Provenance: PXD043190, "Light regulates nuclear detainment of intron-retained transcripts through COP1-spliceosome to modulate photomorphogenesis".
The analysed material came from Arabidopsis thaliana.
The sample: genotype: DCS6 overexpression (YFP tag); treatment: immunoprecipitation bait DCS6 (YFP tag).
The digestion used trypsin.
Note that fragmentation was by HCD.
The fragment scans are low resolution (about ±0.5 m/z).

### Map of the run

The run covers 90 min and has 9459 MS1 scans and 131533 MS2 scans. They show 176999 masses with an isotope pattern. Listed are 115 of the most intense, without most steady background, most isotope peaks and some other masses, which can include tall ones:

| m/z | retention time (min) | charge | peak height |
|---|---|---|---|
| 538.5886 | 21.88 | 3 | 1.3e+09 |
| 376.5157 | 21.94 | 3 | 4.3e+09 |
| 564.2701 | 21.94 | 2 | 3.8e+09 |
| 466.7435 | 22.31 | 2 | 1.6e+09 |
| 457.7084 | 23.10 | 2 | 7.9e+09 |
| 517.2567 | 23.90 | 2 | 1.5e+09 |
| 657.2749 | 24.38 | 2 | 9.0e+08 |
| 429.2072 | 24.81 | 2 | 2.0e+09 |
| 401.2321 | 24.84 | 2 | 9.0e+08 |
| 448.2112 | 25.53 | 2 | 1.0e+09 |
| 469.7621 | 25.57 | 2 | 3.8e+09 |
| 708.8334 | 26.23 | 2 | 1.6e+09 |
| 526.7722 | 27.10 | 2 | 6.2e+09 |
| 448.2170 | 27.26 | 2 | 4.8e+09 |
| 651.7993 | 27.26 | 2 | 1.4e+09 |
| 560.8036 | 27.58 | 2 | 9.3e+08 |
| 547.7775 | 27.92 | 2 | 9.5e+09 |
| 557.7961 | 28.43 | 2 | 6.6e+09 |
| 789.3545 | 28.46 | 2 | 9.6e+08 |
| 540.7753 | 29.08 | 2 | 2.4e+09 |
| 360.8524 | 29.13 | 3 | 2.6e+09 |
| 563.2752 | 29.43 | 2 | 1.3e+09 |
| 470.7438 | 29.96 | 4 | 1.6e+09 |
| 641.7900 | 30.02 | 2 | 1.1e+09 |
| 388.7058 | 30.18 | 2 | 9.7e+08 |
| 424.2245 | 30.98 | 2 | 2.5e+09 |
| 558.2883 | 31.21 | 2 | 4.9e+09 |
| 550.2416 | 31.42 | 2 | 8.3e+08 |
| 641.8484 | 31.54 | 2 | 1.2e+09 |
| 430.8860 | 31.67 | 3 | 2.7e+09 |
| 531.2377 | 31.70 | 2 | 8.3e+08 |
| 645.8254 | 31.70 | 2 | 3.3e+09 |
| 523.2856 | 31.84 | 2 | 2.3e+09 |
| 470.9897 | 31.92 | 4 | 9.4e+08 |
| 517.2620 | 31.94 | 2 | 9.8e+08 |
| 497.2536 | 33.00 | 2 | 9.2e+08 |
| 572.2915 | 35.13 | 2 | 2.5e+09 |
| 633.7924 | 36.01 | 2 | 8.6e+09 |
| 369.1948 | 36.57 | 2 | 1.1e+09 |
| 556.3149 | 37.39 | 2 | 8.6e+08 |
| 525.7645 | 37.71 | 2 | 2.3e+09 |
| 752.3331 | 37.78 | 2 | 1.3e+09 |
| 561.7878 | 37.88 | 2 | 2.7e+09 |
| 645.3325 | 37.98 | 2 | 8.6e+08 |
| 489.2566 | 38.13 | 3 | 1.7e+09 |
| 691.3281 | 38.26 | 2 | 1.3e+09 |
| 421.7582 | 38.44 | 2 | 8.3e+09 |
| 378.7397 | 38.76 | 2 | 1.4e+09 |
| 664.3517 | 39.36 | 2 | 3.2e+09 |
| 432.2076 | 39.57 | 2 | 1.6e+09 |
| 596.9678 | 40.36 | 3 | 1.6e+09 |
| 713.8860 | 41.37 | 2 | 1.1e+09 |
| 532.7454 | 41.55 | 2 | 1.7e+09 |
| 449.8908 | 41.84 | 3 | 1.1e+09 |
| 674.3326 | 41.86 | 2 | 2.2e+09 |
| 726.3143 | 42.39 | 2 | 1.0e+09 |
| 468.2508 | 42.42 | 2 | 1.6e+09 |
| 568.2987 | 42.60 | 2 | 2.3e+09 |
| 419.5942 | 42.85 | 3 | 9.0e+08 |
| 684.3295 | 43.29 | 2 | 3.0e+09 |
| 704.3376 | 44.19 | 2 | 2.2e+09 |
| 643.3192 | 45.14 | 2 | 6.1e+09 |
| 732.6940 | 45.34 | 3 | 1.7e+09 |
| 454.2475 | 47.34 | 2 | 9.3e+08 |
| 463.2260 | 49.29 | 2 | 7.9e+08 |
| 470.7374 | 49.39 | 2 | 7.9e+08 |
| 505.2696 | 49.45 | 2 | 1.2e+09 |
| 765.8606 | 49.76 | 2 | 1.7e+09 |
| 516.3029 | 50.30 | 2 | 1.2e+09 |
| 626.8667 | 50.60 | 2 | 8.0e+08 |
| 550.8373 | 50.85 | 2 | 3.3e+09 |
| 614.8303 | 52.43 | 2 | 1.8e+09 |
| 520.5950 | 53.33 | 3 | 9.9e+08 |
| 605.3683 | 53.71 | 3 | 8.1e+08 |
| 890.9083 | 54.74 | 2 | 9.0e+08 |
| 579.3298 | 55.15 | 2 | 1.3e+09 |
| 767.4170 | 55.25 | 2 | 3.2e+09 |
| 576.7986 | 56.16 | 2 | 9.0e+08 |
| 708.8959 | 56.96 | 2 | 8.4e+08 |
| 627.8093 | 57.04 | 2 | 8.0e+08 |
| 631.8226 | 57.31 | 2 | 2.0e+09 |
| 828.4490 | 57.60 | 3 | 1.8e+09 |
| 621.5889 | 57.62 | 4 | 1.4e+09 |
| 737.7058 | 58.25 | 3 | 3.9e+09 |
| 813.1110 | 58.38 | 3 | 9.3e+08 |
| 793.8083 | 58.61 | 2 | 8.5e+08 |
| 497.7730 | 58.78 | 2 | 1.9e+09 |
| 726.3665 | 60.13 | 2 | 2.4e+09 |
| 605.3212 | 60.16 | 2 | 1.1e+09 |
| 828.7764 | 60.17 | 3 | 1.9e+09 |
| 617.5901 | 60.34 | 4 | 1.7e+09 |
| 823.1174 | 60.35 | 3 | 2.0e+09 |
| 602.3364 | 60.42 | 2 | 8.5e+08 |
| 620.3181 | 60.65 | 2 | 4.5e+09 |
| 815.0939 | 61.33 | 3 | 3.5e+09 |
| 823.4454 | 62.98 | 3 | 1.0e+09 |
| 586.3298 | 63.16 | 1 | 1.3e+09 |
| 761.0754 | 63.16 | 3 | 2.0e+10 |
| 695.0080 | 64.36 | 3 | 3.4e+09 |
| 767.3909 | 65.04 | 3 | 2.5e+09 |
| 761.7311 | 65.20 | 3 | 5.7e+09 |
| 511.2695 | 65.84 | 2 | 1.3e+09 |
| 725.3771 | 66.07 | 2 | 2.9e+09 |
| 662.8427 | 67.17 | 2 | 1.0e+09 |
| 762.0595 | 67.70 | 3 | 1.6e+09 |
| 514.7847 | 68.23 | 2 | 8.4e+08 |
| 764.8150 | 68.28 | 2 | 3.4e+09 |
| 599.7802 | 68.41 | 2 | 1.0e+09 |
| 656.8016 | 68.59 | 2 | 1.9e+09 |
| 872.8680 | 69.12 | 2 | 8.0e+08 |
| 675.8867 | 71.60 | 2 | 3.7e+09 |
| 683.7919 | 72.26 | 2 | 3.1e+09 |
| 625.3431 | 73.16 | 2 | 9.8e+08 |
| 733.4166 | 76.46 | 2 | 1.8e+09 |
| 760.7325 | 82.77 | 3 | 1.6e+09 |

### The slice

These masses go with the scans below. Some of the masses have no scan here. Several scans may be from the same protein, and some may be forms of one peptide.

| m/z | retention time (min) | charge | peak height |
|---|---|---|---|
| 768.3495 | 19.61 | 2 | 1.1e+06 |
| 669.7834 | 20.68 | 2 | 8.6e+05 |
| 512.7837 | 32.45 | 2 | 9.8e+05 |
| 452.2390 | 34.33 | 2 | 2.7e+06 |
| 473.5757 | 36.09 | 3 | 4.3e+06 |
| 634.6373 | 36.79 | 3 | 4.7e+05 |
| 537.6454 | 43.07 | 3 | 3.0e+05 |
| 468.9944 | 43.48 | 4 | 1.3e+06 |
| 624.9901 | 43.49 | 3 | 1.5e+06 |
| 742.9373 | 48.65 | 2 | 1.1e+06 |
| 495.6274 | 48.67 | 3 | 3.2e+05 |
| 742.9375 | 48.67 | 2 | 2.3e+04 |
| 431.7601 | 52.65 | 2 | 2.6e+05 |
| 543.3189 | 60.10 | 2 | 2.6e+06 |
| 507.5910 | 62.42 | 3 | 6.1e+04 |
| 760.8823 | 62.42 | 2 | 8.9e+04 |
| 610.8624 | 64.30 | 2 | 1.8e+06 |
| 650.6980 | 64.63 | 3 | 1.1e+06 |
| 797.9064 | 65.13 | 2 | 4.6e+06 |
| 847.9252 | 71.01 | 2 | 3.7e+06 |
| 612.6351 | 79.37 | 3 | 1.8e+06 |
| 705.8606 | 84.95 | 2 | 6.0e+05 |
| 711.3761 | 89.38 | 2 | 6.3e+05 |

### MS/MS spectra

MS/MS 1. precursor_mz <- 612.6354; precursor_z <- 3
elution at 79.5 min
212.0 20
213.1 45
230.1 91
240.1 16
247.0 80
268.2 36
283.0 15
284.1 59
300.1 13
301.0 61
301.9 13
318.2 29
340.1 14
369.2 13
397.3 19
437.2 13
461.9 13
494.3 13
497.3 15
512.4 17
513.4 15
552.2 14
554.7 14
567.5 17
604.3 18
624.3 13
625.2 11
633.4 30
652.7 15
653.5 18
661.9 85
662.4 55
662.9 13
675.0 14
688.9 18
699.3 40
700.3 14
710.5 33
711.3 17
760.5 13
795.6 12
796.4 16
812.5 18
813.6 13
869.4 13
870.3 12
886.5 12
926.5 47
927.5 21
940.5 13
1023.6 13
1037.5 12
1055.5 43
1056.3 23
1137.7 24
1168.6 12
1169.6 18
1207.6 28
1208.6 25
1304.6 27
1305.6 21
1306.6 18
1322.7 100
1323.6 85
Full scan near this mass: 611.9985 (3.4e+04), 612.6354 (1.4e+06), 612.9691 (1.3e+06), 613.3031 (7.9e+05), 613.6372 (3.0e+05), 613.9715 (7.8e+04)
Peak labels: 230.1 (y2-NH3+), 240.1 (a3+), 247.0 (y2+), 268.2 (b3+), 300.1 (y3-H2O+), 318.2 (y3+), 369.2 (a4+), 397.3 (b4+), 494.3 (b5-NH3+), 512.4 (b9++), 604.3 (b11++), 624.3 (b6+), 661.9 (b12++), 700.3 (y7+), 710.5 (b13++), 795.6 (b15++), 796.4 (y8-NH3+), 886.5 (b8+), 1023.6 (b9+), 1207.6 (b11+), 1208.6 (b11+ iso1), 1304.6 (b12-H2O+), 1305.6 (b12-H2O+ iso1), 1322.7 (b12+), 1323.6 (b12+ iso1)
ID: GPIENLFDHIADPVANN - weak or GPIENLFDHLADPVANN - weak
The sequence fits with Ile and with Leu.
From: Chlorophyll a-b binding protein 2.4, chloroplastic (LHCB2.4, Q9XF87) (or a close relative)

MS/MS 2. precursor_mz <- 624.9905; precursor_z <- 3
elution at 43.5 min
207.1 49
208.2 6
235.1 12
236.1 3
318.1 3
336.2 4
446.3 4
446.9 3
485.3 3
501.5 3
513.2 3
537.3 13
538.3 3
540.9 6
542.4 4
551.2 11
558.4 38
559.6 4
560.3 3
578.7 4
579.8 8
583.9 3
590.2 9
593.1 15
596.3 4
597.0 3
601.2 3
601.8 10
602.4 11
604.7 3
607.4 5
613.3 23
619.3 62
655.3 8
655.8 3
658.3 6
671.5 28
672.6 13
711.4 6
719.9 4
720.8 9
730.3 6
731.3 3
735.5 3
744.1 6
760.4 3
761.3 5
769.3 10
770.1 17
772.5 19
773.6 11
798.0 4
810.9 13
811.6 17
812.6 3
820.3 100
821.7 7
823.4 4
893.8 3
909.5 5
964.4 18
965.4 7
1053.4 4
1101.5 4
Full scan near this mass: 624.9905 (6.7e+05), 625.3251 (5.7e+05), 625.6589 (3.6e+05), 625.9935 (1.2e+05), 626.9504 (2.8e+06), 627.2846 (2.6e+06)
Peak labels: 207.1 (a2+), 235.1 (b2+), 318.1 (b3-H2O+), 336.2 (b3+), 501.5 (y4+), 551.2 (b9++), 558.4 (y5+), 559.6 (y5+ iso1), 593.1 (b10-H2O++), 601.8 (b10++), 619.3 (precursor-H2O+++), 655.3 (y11++), 658.3 (b11++), 671.5 (y6+), 672.6 (y6+ iso1), 719.9 (y12++), 744.1 (b13++), 769.3 (y13++), 772.5 (y7+), 773.6 (y7+ iso1), 820.3 (y14++), 909.5 (y8+), 964.4 (b8+), 965.4 (b8+ iso1), 1101.5 (b9+)
ID: SFTVEREDHTIGNIVR - very strong
From: DNA-directed RNA polymerases II, IV and V subunit 11 (NRPB11, Q38859)

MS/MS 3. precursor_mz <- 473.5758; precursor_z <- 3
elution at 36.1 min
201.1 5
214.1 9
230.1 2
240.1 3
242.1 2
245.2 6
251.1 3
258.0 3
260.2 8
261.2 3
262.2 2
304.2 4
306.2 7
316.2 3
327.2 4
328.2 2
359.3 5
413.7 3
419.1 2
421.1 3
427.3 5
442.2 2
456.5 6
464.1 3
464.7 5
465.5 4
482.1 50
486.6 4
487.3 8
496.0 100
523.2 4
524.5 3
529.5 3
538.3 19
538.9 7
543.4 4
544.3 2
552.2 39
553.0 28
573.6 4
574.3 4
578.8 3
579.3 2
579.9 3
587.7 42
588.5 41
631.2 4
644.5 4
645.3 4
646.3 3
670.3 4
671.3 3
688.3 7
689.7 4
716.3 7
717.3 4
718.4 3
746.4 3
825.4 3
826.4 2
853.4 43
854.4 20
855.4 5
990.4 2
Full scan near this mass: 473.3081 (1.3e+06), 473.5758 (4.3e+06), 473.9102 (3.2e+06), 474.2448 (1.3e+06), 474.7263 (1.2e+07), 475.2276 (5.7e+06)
Peak labels: 245.2 (y2+), 427.3 (b7++), 496.0 (b8++), 552.2 (b9++), 587.7 (b10++), 644.5 (b11++), 716.3 (b6+), 717.3 (b6+ iso1), 853.4 (b7+), 854.4 (b7+ iso1), 990.4 (b8+)
ID: SDRNNEHHLALL - very strong
From: Protein unc-13 homolog (PATROL1, Q8RX56)

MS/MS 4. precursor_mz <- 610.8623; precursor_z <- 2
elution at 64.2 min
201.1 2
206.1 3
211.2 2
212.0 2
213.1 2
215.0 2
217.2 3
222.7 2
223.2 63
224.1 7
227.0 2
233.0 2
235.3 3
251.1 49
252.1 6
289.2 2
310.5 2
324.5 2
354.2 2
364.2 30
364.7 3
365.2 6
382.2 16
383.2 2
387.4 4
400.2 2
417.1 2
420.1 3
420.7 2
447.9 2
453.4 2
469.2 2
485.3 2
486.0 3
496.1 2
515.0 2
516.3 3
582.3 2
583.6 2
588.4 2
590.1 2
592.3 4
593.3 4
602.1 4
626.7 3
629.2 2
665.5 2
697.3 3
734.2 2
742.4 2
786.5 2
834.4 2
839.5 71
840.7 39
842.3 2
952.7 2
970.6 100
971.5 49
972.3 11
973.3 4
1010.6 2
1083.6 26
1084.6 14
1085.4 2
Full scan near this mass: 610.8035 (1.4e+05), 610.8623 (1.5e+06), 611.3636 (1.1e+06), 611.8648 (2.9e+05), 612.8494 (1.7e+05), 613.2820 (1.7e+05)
Peak labels: 223.2 (a2+), 233.0 (b2-H2O+), 251.1 (b2+), 364.2 (b3-H2O+), 382.2 (b3+), 383.2 (b3+ iso1), 387.4 (y3+), 516.3 (y4+), 592.3 (b5+), 834.4 (b7+), 839.5 (y7+), 840.7 (y7+ iso1), 952.7 (y8-H2O+), 970.6 (y8+), 971.5 (y8+ iso1), 1083.6 (y9+), 1084.6 (y9+ iso1)
ID: HLMPLLEIVR - moderate or HIMPLLEIVR - very weak
The sequence fits with Ile and with Leu.
From: Peroxisomal fatty acid beta-oxidation multifunctional protein AIM1 (AIM1, Q9ZPI6) (or a close relative)

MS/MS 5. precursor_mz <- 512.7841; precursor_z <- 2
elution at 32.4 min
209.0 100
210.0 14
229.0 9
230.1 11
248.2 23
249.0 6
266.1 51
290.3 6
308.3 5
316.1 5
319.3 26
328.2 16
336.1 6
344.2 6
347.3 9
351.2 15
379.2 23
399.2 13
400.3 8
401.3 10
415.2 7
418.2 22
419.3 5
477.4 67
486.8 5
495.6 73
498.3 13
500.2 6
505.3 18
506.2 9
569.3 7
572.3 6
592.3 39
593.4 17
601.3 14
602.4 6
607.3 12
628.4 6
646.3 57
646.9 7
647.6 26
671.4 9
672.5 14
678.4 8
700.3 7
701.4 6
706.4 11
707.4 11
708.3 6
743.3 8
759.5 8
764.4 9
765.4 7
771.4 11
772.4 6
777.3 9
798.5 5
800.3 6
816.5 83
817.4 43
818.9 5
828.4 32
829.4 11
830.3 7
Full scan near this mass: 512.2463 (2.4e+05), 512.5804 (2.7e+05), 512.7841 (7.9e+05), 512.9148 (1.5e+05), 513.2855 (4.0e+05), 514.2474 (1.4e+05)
Peak labels: 209.0 (b2+), 230.1 (y2-H2O+), 248.2 (y2+ or b3-H2O+), 266.1 (b3+), 319.3 (y3+), 351.2 (a4+), 379.2 (b4+), 418.2 (y4+), 419.3 (y4+ iso1), 477.4 (y9++), 607.3 (b6+), 628.4 (y6-H2O+), 646.3 (y6+), 678.4 (a7+), 706.4 (b7+), 777.3 (b8+), 798.5 (y8-H2O+), 816.5 (y8+), 817.4 (y8+ iso1)
ID: AHGLPMVATK - very strong
From: Sucrose-phosphate synthase 1 (SPS1, Q94BT0) (or a close relative)

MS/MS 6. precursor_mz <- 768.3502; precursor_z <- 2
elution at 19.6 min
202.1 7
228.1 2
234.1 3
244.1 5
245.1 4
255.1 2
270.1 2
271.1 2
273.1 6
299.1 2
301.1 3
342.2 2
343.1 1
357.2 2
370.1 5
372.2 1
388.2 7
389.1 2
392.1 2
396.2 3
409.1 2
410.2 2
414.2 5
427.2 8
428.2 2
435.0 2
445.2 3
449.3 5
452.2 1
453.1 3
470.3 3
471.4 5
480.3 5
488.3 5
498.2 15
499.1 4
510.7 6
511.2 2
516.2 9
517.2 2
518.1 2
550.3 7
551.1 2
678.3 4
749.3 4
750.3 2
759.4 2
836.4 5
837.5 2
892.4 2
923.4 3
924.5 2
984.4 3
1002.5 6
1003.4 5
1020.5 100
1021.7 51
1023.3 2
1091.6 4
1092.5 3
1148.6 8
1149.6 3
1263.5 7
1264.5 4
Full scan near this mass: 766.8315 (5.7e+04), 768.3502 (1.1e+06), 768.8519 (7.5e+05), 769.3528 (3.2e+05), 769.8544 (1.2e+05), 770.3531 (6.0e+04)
Peak labels: 202.1 (b3+), 234.1 (y2+), 273.1 (b4+), 370.1 (b5-H2O+), 388.2 (b5+), 389.1 (b5+ iso1), 427.2 (b6-H2O+), 428.2 (b6-H2O+ iso1), 445.2 (b6+), 449.3 (y5+), 488.3 (a7+), 498.2 (b7-H2O+), 499.1 (b7-H2O+ iso1), 510.7 (y11++), 516.2 (b7+), 517.2 (b7+ iso1), 550.3 (y6+), 551.1 (y6+ iso1), 678.3 (y7+), 749.3 (y8+), 750.3 (y8+ iso1), 836.4 (y9+), 837.5 (y9+ iso1), 923.4 (y10+), 924.5 (y10+ iso1), 1002.5 (y11-H2O+), 1020.5 (y11+), 1021.7 (y11+ iso1), 1091.6 (y12+), 1092.5 (y12+ iso1), 1148.6 (y13+), 1149.6 (y13+ iso1), 1263.5 (y14+), 1264.5 (y14+ iso1)
ID: SGGADGAPSSAQTGGTSK - very strong
From: hypothetical protein (AT9943_LOCUS18928, A0A7G2F7P3)

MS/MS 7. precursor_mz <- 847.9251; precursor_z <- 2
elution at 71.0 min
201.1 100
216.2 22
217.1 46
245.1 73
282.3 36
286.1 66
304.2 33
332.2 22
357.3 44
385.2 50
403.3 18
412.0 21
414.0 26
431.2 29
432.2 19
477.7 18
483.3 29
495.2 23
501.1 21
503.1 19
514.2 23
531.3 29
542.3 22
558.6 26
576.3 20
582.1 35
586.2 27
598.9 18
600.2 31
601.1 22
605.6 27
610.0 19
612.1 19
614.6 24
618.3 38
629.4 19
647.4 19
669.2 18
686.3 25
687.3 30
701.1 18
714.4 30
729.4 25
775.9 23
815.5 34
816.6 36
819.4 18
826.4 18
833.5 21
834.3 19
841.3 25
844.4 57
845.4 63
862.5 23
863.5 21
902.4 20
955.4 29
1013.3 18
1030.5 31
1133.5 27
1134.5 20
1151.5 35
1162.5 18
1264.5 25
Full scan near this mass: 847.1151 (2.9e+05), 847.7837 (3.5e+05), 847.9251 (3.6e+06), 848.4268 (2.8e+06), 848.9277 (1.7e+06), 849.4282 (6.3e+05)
Peak labels: 217.1 (b2+), 245.1 (y2+), 286.1 (b3-H2O+), 304.2 (b3+), 332.2 (y3+), 385.2 (b4-H2O+), 403.3 (b4+), 431.2 (y4+), 600.2 (b6-H2O+), 618.3 (b6+), 687.3 (b7-H2O+), 833.5 (b8+), 862.5 (y9+), 902.4 (b9-H2O+), 1133.5 (b12-H2O+), 1151.5 (b12+), 1264.5 (b13+)
ID: SESVSQSQSSSGLVSLL - very strong
From: Protein unc-13 homolog (PATROL1, Q8RX56)

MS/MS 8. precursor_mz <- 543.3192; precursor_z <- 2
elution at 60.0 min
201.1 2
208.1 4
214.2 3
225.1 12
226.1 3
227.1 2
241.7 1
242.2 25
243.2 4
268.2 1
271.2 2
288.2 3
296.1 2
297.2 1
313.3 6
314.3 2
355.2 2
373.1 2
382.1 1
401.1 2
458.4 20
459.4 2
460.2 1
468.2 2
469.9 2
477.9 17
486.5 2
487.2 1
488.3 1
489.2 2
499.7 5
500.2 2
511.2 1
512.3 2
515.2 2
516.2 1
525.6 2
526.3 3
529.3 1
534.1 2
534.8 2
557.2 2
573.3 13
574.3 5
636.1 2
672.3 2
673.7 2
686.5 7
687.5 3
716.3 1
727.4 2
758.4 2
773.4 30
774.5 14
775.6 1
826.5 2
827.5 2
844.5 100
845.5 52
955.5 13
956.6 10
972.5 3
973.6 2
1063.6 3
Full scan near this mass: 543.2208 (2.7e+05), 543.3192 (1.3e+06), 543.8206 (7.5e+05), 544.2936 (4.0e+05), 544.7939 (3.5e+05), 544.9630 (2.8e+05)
Peak labels: 214.2 (a2+), 225.1 (b2-NH3+), 242.2 (b2+), 288.2 (y2+), 313.3 (b3+), 458.4 (y4+), 459.4 (y4+ iso1), 477.9 (y9-H2O++), 573.3 (y5+), 574.3 (y5+ iso1), 686.5 (y6+), 687.5 (y6+ iso1), 773.4 (y7+), 774.5 (y7+ iso1), 826.5 (y8-H2O+), 844.5 (y8+), 845.5 (y8+ iso1), 955.5 (y9-NH3+), 956.6 (y9-NH3+ iso1), 972.5 (y9+), 973.6 (y9+ iso1)
ID: LQASLDGLLR - very strong
From: Protein unc-13 homolog (PATROL1, Q8RX56)

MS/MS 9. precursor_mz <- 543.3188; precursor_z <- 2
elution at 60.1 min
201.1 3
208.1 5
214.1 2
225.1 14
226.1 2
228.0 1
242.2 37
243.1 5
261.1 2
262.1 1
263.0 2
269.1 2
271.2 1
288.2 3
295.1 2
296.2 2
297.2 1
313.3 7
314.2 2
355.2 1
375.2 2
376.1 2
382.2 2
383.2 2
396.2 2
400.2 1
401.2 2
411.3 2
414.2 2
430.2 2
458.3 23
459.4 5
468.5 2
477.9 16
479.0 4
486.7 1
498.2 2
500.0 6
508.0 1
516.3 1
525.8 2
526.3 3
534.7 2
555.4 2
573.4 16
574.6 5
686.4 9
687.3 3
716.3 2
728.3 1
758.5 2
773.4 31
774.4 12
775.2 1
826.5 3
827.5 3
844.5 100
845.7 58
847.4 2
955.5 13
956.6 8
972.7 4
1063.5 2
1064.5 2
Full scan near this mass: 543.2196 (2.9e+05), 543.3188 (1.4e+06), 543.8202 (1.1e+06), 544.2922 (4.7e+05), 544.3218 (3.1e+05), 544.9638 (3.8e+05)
Same precursor as scan 8 and at about the same time. Recurring here: that scan's b3+, y2+, y4+, y5+, y6+, y7+, y8+ and y9+.
Peak labels: 214.1 (a2+), 225.1 (b2-NH3+), 242.2 (b2+), 288.2 (y2+), 313.3 (b3+), 458.3 (y4+), 459.4 (y4+ iso1), 477.9 (y9-H2O++), 555.4 (y5-H2O+), 573.4 (y5+), 686.4 (y6+), 687.3 (y6+ iso1), 773.4 (y7+), 774.4 (y7+ iso1), 826.5 (y8-H2O+), 827.5 (y8-NH3+), 844.5 (y8+), 845.7 (y8+ iso1), 955.5 (y9-NH3+), 956.6 (y9-NH3+ iso1), 972.7 (y9+)
ID: LQASLDGLLR - very strong
From: Protein unc-13 homolog (PATROL1, Q8RX56)

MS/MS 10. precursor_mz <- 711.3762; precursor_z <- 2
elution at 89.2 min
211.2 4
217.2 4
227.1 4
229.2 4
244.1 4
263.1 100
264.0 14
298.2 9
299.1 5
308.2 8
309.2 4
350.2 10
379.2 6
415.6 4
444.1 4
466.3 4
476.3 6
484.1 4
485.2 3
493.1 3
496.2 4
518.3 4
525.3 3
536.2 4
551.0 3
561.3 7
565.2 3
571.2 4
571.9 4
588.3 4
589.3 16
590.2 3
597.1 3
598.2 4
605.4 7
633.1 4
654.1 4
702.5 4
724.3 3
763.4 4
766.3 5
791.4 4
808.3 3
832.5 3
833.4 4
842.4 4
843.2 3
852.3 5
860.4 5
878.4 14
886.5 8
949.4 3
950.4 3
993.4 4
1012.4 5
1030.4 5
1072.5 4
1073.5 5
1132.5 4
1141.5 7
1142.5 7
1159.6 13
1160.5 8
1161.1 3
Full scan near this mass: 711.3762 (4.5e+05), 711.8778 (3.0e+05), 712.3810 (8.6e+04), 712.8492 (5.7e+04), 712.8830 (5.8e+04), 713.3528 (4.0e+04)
Peak labels: -
ID: none found

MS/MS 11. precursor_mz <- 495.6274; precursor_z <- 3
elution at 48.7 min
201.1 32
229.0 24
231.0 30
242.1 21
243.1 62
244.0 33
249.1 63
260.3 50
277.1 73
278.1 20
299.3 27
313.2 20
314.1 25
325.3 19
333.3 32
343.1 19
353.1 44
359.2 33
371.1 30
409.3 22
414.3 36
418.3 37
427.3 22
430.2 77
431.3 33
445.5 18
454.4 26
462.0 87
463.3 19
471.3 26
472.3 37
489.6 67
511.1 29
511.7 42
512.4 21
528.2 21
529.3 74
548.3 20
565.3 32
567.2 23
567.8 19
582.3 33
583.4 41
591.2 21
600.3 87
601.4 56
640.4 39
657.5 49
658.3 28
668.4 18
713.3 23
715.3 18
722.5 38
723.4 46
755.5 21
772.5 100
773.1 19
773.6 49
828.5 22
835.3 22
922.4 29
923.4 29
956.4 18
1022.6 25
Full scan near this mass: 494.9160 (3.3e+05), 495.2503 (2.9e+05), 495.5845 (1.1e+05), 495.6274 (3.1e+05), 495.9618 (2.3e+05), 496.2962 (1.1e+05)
Peak labels: 242.1 (b2+ or y2-H2O+), 260.3 (y2+), 359.2 (y3+), 371.1 (b3+), 430.2 (y4+), 472.3 (b4+), 489.6 (precursor-H2O+++), 528.2 (b9++), 529.3 (y5+), 582.3 (b5-H2O+), 600.3 (b5+), 657.5 (y6+), 658.3 (y6+ iso1), 713.3 (b6+), 772.5 (y7+), 828.5 (b7+), 956.4 (b8+)
ID: KLETQIDQVAVLK - very strong
From: Golgin candidate 2 (GC2, B0F9L7)

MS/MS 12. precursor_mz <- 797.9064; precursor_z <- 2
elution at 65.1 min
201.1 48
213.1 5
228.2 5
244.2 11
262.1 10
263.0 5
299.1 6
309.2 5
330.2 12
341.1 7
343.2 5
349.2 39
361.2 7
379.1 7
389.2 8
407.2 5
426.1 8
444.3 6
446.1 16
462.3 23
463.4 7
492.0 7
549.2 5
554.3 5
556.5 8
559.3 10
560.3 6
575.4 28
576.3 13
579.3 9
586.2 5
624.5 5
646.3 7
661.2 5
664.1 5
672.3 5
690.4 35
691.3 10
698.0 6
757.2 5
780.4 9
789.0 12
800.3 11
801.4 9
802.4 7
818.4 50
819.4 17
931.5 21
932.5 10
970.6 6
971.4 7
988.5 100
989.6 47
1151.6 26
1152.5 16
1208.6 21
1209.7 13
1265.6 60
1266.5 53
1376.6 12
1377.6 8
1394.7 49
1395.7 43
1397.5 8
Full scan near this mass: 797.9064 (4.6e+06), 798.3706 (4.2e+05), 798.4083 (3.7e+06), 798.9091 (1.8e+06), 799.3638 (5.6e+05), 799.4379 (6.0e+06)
Peak labels: 201.1 (b2+), 244.2 (y2-H2O+), 262.1 (y2+), 330.2 (b3+), 349.2 (y3+), 426.1 (b5-H2O+), 462.3 (y4+), 463.4 (y4+ iso1), 575.4 (y5+), 576.3 (y5+ iso1), 579.3 (a6+), 646.3 (b7-H2O+), 672.3 (y6-H2O+), 690.4 (y6+), 691.3 (y6+ iso1), 698.0 (y13++), 789.0 (precursor-H2O++), 818.4 (y7+), 819.4 (y7+ iso1), 931.5 (y8+), 932.5 (y8+ iso1), 970.6 (y9-H2O+), 971.4 (y9-NH3+), 988.5 (y9+), 989.6 (y9+ iso1), 1151.6 (y10+), 1152.5 (y10+ iso1), 1208.6 (y11+), 1209.7 (y11+ iso1), 1265.6 (y12+), 1266.5 (y12+ iso1), 1376.6 (y13-H2O+), 1394.7 (y13+), 1395.7 (y13+ iso1)
ID: TVEGGYGLQDLLSSR - very strong
From: Starch synthase 1, chloroplastic/amyloplastic (SS1, Q9FNF2)

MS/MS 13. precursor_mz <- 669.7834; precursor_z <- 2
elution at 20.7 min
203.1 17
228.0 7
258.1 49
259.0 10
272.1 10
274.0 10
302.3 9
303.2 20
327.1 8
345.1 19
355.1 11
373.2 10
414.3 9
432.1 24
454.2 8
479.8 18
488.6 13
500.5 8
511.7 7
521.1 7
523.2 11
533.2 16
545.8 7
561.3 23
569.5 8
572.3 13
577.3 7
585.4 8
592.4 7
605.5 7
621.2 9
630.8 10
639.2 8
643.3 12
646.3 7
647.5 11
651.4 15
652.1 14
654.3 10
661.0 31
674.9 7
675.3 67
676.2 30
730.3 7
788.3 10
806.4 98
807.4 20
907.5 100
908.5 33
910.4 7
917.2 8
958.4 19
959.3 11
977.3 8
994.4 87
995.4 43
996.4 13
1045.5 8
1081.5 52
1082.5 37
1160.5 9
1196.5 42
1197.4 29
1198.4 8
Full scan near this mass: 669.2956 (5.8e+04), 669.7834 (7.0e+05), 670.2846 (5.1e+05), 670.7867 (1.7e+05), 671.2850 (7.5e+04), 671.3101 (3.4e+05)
Peak labels: 258.1 (b3+), 303.2 (y2+), 327.1 (b4-H2O+), 345.1 (b4+), 432.1 (b5+ or y3+), 454.2 (y7++), 533.2 (b6+), 561.3 (y4+), 646.3 (b7-H2O+), 661.0 (precursor-H2O++), 675.3 (y5+), 676.2 (y5+ iso1), 788.3 (y6-H2O+), 806.4 (y6+), 807.4 (y6+ iso1), 907.5 (y7+), 908.5 (y7+ iso1), 977.3 (y8-NH3+), 994.4 (y8+), 995.4 (y8+ iso1), 1081.5 (y9+), 1082.5 (y9+ iso1), 1196.5 (y10+), 1197.4 (y10+ iso1)
ID: AADSSTMNEEQR - very strong
From: Nuclear pore complex protein NUP1 (NUP1, Q9CAF4)

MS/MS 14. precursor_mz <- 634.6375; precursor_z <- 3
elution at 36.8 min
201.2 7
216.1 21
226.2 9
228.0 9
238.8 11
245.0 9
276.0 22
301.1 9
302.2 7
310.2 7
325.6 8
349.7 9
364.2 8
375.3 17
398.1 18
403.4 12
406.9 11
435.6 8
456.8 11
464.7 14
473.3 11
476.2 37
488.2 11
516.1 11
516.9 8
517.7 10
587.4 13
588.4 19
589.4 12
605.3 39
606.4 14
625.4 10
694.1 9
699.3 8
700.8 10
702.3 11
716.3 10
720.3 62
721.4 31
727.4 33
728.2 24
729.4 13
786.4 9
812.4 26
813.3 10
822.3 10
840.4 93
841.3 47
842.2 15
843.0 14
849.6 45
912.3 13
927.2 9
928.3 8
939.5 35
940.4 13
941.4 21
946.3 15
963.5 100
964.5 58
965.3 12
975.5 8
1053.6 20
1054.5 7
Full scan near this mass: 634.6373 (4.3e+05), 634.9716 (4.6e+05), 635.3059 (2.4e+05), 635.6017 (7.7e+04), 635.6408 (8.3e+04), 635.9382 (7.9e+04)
Peak labels: 216.1 (b2+), 238.8 (y4++), 276.0 (y2+), 364.2 (b6++), 375.3 (y3+), 476.2 (y4+), 516.1 (b4+), 587.4 (y5-H2O+), 588.4 (y10++ or y5-NH3+), 605.3 (y5+), 606.4 (y5+ iso1), 694.1 (y12++), 699.3 (a6+), 702.3 (y6-H2O+), 720.3 (y6+), 721.4 (y6+ iso1), 727.4 (b6+), 812.4 (a7+), 822.3 (b7-H2O+), 840.4 (b7+), 841.3 (b7+ iso1), 849.6 (y7+), 939.5 (b8+), 940.4 (b8+ iso1), 963.5 (y8+), 964.5 (y8+ iso1), 1053.6 (b9+), 1054.5 (b9+ iso1)
ID: SQYHPNLVNEDETVTR - very strong
From: U-box domain-containing protein 9 (PUB9, Q9SRT0)

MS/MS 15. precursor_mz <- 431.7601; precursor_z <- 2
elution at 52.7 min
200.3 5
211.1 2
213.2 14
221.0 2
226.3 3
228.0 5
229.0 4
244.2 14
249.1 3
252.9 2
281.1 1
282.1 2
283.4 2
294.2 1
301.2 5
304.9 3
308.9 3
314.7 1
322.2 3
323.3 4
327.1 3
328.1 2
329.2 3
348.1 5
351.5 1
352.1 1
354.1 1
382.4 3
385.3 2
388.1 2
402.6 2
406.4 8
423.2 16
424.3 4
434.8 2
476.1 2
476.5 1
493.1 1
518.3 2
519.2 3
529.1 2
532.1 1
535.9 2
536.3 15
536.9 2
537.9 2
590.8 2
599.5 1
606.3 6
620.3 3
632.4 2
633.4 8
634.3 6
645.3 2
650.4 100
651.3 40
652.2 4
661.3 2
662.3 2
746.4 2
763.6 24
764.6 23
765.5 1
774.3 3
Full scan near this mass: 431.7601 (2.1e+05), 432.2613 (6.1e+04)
Peak labels: 213.2 (b2+ or y2+), 406.4 (b4-H2O+), 424.3 (b4+), 518.3 (y5-H2O+), 536.3 (y5+), 650.4 (y6+), 651.3 (y6+ iso1)
ID: LVNPLLHG - strong
From: U-box domain-containing protein 9 (PUB9, Q9SRT0)

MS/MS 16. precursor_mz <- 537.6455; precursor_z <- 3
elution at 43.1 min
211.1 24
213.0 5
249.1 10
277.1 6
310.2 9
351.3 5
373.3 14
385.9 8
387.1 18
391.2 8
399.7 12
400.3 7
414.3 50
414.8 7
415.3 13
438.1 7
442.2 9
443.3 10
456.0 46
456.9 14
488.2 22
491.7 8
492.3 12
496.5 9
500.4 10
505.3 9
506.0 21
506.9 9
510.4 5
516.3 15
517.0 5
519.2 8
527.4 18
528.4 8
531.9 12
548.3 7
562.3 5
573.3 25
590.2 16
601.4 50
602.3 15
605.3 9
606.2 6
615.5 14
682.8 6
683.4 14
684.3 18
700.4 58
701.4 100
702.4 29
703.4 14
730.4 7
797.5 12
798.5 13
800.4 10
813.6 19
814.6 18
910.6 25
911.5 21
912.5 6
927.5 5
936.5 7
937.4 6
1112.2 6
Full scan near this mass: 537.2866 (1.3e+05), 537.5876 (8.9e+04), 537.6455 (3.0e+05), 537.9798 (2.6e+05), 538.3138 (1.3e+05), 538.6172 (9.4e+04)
Peak labels: 373.3 (y3+), 387.1 (b3+), 399.7 (b7++), 456.0 (y8++), 488.2 (y4+ or a4+), 506.0 (b9++), 516.3 (b4+), 531.9 (precursor-H2O+++), 548.3 (y10++), 562.3 (b10++), 573.3 (b5+), 601.4 (y5+), 602.3 (y5+ iso1), 683.4 (y6-NH3+ or b6-H2O+), 684.3 (b6-NH3+), 700.4 (y6+), 701.4 (b6+), 702.4 (b6+ iso1), 798.5 (b7+), 813.6 (y7+), 910.6 (y8+)
ID: RTEEGKPLVLDVVR - very strong
From: Aspartate aminotransferase, cytoplasmic isozyme 1 (ASP2, P46645) (or a close relative)

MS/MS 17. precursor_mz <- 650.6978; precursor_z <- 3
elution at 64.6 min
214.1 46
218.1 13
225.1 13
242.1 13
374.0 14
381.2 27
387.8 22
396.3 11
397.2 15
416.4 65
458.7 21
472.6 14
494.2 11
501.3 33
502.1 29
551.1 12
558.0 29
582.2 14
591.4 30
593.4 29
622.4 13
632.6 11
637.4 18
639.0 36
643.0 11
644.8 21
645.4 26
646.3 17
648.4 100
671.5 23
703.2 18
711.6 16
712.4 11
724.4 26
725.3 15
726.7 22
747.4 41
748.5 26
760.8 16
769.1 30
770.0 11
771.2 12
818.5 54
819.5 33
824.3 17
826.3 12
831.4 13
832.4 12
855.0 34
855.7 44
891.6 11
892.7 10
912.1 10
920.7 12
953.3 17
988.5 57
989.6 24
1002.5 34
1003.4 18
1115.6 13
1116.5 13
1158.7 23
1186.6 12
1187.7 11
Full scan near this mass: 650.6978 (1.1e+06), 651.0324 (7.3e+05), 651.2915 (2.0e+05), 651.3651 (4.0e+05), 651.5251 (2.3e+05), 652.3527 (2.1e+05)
Peak labels: 214.1 (a2+), 218.1 (y2+), 225.1 (b2-NH3+), 242.1 (b2+), 381.2 (y3+), 494.2 (y4+), 501.3 (b11-H2O++), 558.0 (b12-H2O++), 591.4 (y5+), 593.4 (b13-H2O++), 637.4 (b7-H2O+), 643.0 (b14-H2O++), 644.8 (precursor-H2O+++), 648.4 (y6+ or y13++), 671.5 (b15-H2O++), 747.4 (y7+), 748.5 (y7+ iso1), 769.1 (y16++), 818.5 (y8+), 819.5 (y8+ iso1), 826.3 (y17++), 831.4 (b9-H2O+), 855.0 (y18++), 988.5 (y10+), 989.6 (y10+ iso1), 1158.7 (y12+)
ID: QLGDLAGHGIGLAVGPIYAK - very strong
From: Peroxisomal fatty acid beta-oxidation multifunctional protein AIM1 (AIM1, Q9ZPI6)

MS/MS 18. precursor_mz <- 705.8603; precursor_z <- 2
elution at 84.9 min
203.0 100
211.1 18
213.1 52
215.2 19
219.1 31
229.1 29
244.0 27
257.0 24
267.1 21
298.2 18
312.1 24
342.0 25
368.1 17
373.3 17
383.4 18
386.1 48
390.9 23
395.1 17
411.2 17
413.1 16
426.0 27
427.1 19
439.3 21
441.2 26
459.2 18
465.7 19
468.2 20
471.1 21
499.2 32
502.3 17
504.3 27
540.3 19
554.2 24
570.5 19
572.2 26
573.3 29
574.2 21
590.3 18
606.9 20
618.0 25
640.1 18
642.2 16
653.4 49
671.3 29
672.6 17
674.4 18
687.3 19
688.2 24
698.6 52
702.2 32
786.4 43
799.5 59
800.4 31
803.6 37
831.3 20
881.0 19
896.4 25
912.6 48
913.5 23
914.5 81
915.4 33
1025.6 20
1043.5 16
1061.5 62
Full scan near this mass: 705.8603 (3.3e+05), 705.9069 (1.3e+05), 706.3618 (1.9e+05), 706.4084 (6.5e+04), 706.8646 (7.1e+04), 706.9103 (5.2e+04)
Peak labels: 203.0 (y2+), 213.1 (b2+), 342.0 (b3+), 471.1 (b4+), 554.2 (b5-H2O+), 572.2 (b5+), 653.4 (b6-H2O+), 671.3 (b6+), 786.4 (b7+), 896.4 (b8-H2O+), 914.5 (b8+), 915.4 (b8+ iso1), 1043.5 (b9-H2O+), 1061.5 (b9+)
ID: IVEETVDQFFAL - very strong
From: Protein unc-13 homolog (PATROL1, Q8RX56)

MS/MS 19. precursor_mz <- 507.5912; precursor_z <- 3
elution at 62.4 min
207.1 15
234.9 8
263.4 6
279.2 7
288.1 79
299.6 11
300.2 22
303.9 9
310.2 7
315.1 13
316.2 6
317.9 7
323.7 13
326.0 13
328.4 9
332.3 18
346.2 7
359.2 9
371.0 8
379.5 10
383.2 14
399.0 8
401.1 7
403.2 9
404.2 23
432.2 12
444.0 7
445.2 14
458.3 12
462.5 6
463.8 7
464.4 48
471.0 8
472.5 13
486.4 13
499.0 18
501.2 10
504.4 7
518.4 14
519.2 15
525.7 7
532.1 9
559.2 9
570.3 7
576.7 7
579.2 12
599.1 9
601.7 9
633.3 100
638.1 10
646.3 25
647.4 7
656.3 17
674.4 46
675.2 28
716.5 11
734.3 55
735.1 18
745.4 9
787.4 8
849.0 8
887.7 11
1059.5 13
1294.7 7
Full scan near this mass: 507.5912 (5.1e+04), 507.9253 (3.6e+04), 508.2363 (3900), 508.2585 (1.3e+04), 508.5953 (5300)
Peak labels: 288.1 (y2+), 403.2 (y3+), 445.2 (b4+), 518.4 (y4+), 633.3 (y5+), 656.3 (b7-H2O+ or y12++), 674.4 (b7+), 734.3 (y6+), 735.1 (y6+ iso1), 787.4 (b8+)
ID: LPSFATGITDDDLR - very strong
From: Protein unc-13 homolog (PATROL1, Q8RX56)

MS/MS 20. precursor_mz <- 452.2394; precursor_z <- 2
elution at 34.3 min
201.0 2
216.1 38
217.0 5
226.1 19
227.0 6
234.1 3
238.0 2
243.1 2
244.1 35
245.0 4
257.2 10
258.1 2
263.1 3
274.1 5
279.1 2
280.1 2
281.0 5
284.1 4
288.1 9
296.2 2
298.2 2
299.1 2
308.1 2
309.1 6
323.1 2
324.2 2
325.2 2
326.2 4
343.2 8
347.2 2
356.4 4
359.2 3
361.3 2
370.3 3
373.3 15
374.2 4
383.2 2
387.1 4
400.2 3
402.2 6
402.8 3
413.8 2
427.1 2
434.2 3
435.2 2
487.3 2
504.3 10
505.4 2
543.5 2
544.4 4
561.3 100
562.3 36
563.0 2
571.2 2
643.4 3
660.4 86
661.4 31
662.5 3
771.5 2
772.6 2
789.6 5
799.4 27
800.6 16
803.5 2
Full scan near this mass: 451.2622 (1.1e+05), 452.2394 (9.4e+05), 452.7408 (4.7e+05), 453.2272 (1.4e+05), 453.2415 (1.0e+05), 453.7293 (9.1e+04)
Peak labels: 216.1 (a2+), 226.1 (b2-H2O+), 244.1 (b2+), 257.2 (y2-NH3+), 274.1 (y2+), 326.2 (b3-NH3+), 343.2 (b3+), 373.3 (y3+), 374.2 (y3+ iso1), 383.2 (b4-NH3+), 400.2 (b4+), 487.3 (y4-NH3+), 504.3 (y4+), 505.4 (y4+ iso1), 544.4 (y5-NH3+), 561.3 (y5+), 562.3 (y5+ iso1), 643.4 (y6-NH3+), 660.4 (y6+), 661.4 (y6+ iso1), 771.5 (y7-H2O+)
ID: NEVGMVVR - very strong
From: Nuclear pore complex protein NUP1 (NUP1, Q9CAF4)

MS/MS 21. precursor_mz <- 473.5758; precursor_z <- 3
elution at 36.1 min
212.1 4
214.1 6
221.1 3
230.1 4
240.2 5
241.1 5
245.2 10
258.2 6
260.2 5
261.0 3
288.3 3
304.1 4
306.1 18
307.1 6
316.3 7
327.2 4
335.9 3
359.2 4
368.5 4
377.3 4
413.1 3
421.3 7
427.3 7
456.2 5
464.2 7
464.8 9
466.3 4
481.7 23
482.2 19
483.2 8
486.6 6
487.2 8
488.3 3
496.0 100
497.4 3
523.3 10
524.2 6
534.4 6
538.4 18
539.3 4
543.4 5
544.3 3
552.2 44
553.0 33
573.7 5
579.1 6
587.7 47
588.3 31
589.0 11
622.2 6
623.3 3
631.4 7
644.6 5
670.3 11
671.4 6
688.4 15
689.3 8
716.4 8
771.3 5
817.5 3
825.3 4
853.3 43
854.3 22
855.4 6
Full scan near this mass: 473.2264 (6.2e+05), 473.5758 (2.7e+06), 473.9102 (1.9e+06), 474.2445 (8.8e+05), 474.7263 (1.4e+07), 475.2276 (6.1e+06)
Same precursor as scan 3 and at about the same time. The peaks in common include that scan's b6+, b7+, b8++, b9++, b10++ and y2+.
Peak labels: 245.2 (y2+), 359.2 (b3+), 464.8 (y8-H2O++), 496.0 (b8++), 552.2 (b9++), 587.7 (b10++), 716.4 (b6+), 853.3 (b7+), 854.3 (b7+ iso1)
ID: SDRNNEHHLALL - very strong
From: Protein unc-13 homolog (PATROL1, Q8RX56)

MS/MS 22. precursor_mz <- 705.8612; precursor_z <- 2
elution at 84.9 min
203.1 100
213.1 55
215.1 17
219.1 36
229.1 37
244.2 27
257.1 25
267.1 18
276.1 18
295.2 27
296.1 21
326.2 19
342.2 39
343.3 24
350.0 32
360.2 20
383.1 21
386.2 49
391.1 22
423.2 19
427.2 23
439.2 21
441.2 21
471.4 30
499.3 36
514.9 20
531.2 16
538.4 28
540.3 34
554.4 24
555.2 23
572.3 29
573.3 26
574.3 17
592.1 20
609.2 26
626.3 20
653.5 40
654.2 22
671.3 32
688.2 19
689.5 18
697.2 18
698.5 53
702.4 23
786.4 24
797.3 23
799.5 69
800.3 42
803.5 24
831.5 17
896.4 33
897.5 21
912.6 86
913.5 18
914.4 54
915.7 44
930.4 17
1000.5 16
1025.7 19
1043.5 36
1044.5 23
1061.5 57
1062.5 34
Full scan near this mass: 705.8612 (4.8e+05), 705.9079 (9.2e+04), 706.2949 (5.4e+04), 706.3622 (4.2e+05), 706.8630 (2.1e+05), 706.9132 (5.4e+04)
Same precursor as scan 18 and at about the same time. Recurring here: that scan's b2+, b3+, b5+, b6+, b7+, b8+, b9+ and y2+.
Peak labels: 203.1 (y2+), 213.1 (b2+), 342.2 (b3+), 572.3 (b5+), 671.3 (b6+), 786.4 (b7+), 896.4 (b8-H2O+), 897.5 (b8-H2O+ iso1), 914.4 (b8+), 1043.5 (b9-H2O+), 1044.5 (b9-H2O+ iso1), 1061.5 (b9+), 1062.5 (b9+ iso1)
ID: IVEETVDQFFAL - very strong
From: Protein unc-13 homolog (PATROL1, Q8RX56)

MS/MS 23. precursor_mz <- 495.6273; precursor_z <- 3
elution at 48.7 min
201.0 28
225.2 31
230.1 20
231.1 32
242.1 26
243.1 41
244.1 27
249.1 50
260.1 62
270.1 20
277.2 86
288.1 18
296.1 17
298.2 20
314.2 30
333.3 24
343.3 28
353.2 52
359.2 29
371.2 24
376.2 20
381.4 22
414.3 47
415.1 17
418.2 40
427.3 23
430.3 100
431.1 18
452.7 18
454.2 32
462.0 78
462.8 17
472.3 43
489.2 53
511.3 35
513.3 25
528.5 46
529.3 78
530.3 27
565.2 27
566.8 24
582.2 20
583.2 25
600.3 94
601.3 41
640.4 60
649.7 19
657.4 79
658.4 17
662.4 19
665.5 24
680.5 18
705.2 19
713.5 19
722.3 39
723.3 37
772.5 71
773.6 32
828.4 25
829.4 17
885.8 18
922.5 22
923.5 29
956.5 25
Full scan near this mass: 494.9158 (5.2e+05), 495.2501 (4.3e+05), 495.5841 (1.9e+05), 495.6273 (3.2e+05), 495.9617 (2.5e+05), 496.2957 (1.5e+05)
Same precursor as scan 11 and at about the same time. Shared peaks include that scan's b8+, b9++, y2+, y3+, y4+, y5+, y6+ and y7+.
Peak labels: 225.2 (b2-NH3+), 242.1 (b2+), 260.1 (y2+), 343.3 (a3+), 353.2 (b3-H2O+), 359.2 (y3+), 371.2 (b3+), 430.3 (y4+), 472.3 (b4+), 511.3 (y5-H2O+), 528.5 (b9++), 529.3 (y5+), 530.3 (y5+ iso1), 600.3 (b5+), 601.3 (b5+ iso1), 657.4 (y6+), 658.4 (y6+ iso1), 713.5 (b6+), 772.5 (y7+), 773.6 (y7+ iso1), 828.4 (b7+), 829.4 (b7+ iso1), 956.5 (b8+)
ID: KLETQIDQVAVLK - very strong
From: Golgin candidate 2 (GC2, B0F9L7)

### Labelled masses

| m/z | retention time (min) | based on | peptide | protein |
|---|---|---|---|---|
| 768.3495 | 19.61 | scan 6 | SGGADGAPSSAQTGGTSK | hypothetical protein (A0A7G2F7P3) |
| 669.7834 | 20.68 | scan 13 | AADSSTMNEEQR | NUP1 |
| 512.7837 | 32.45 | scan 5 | AHGLPMVATK | SPS1 (or a close relative) |
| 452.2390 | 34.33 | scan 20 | NEVGMVVR | NUP1 |
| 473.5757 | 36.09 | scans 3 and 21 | SDRNNEHHLALL | PATROL1 |
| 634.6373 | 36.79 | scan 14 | SQYHPNLVNEDETVTR | PUB9 |
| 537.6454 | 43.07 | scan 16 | RTEEGKPLVLDVVR | ASP2 (or a close relative) |
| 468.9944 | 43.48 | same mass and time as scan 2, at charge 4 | SFTVEREDHTIGNIVR | NRPB11 |
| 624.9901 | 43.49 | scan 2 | SFTVEREDHTIGNIVR | NRPB11 |
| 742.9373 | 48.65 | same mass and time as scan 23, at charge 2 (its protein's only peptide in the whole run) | KLETQIDQVAVLK | GC2 (rests on one peptide) |
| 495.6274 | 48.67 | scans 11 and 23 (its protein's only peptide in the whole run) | KLETQIDQVAVLK | GC2 (rests on one peptide) |
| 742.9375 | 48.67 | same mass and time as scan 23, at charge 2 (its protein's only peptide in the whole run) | KLETQIDQVAVLK | GC2 (rests on one peptide) |
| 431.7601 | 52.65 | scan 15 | LVNPLLHG | PUB9 |
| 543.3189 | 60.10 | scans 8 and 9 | LQASLDGLLR | PATROL1 |
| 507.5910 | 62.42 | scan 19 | LPSFATGITDDDLR | PATROL1 |
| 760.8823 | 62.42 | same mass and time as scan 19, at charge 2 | LPSFATGITDDDLR | PATROL1 |
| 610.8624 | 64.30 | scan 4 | HLMPLLEIVR (I or L uncertain) | AIM1 (or a close relative) |
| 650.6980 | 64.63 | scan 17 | QLGDLAGHGIGLAVGPIYAK | AIM1 |
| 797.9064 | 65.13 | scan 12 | TVEGGYGLQDLLSSR | SS1 |
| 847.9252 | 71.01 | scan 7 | SESVSQSQSSSGLVSLL | PATROL1 |
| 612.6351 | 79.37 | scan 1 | GPIENLFDHIADPVANN (I or L uncertain) | LHCB2.4 (or a close relative) |
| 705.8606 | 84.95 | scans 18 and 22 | IVEETVDQFFAL | PATROL1 |
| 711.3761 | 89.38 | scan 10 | unassigned | - |

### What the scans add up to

- Scans 3, 7, 8, 9, 18, 19, 21 and 22: 5 peptides of Protein unc-13 homolog (PATROL1, Q8RX56). These scans cover residues 188-201, 242-258, 595-606, 752-763 and 975-984 of its 1101 residues.
- Scans 4 and 17: 2 peptides of Peroxisomal fatty acid beta-oxidation multifunctional protein AIM1 (AIM1, Q9ZPI6). These scans cover residues 452-461 and 534-553 of its 721 residues. 1 of the peptides could also come from a close relative.
- Scans 13 and 20: 2 peptides of Nuclear pore complex protein NUP1 (NUP1, Q9CAF4). These scans cover residues 173-192 of its 1309 residues.
- Scans 14 and 15: 2 peptides of U-box domain-containing protein 9 (PUB9, Q9SRT0). These scans cover residues 150-165 and 217-224 of its 460 residues.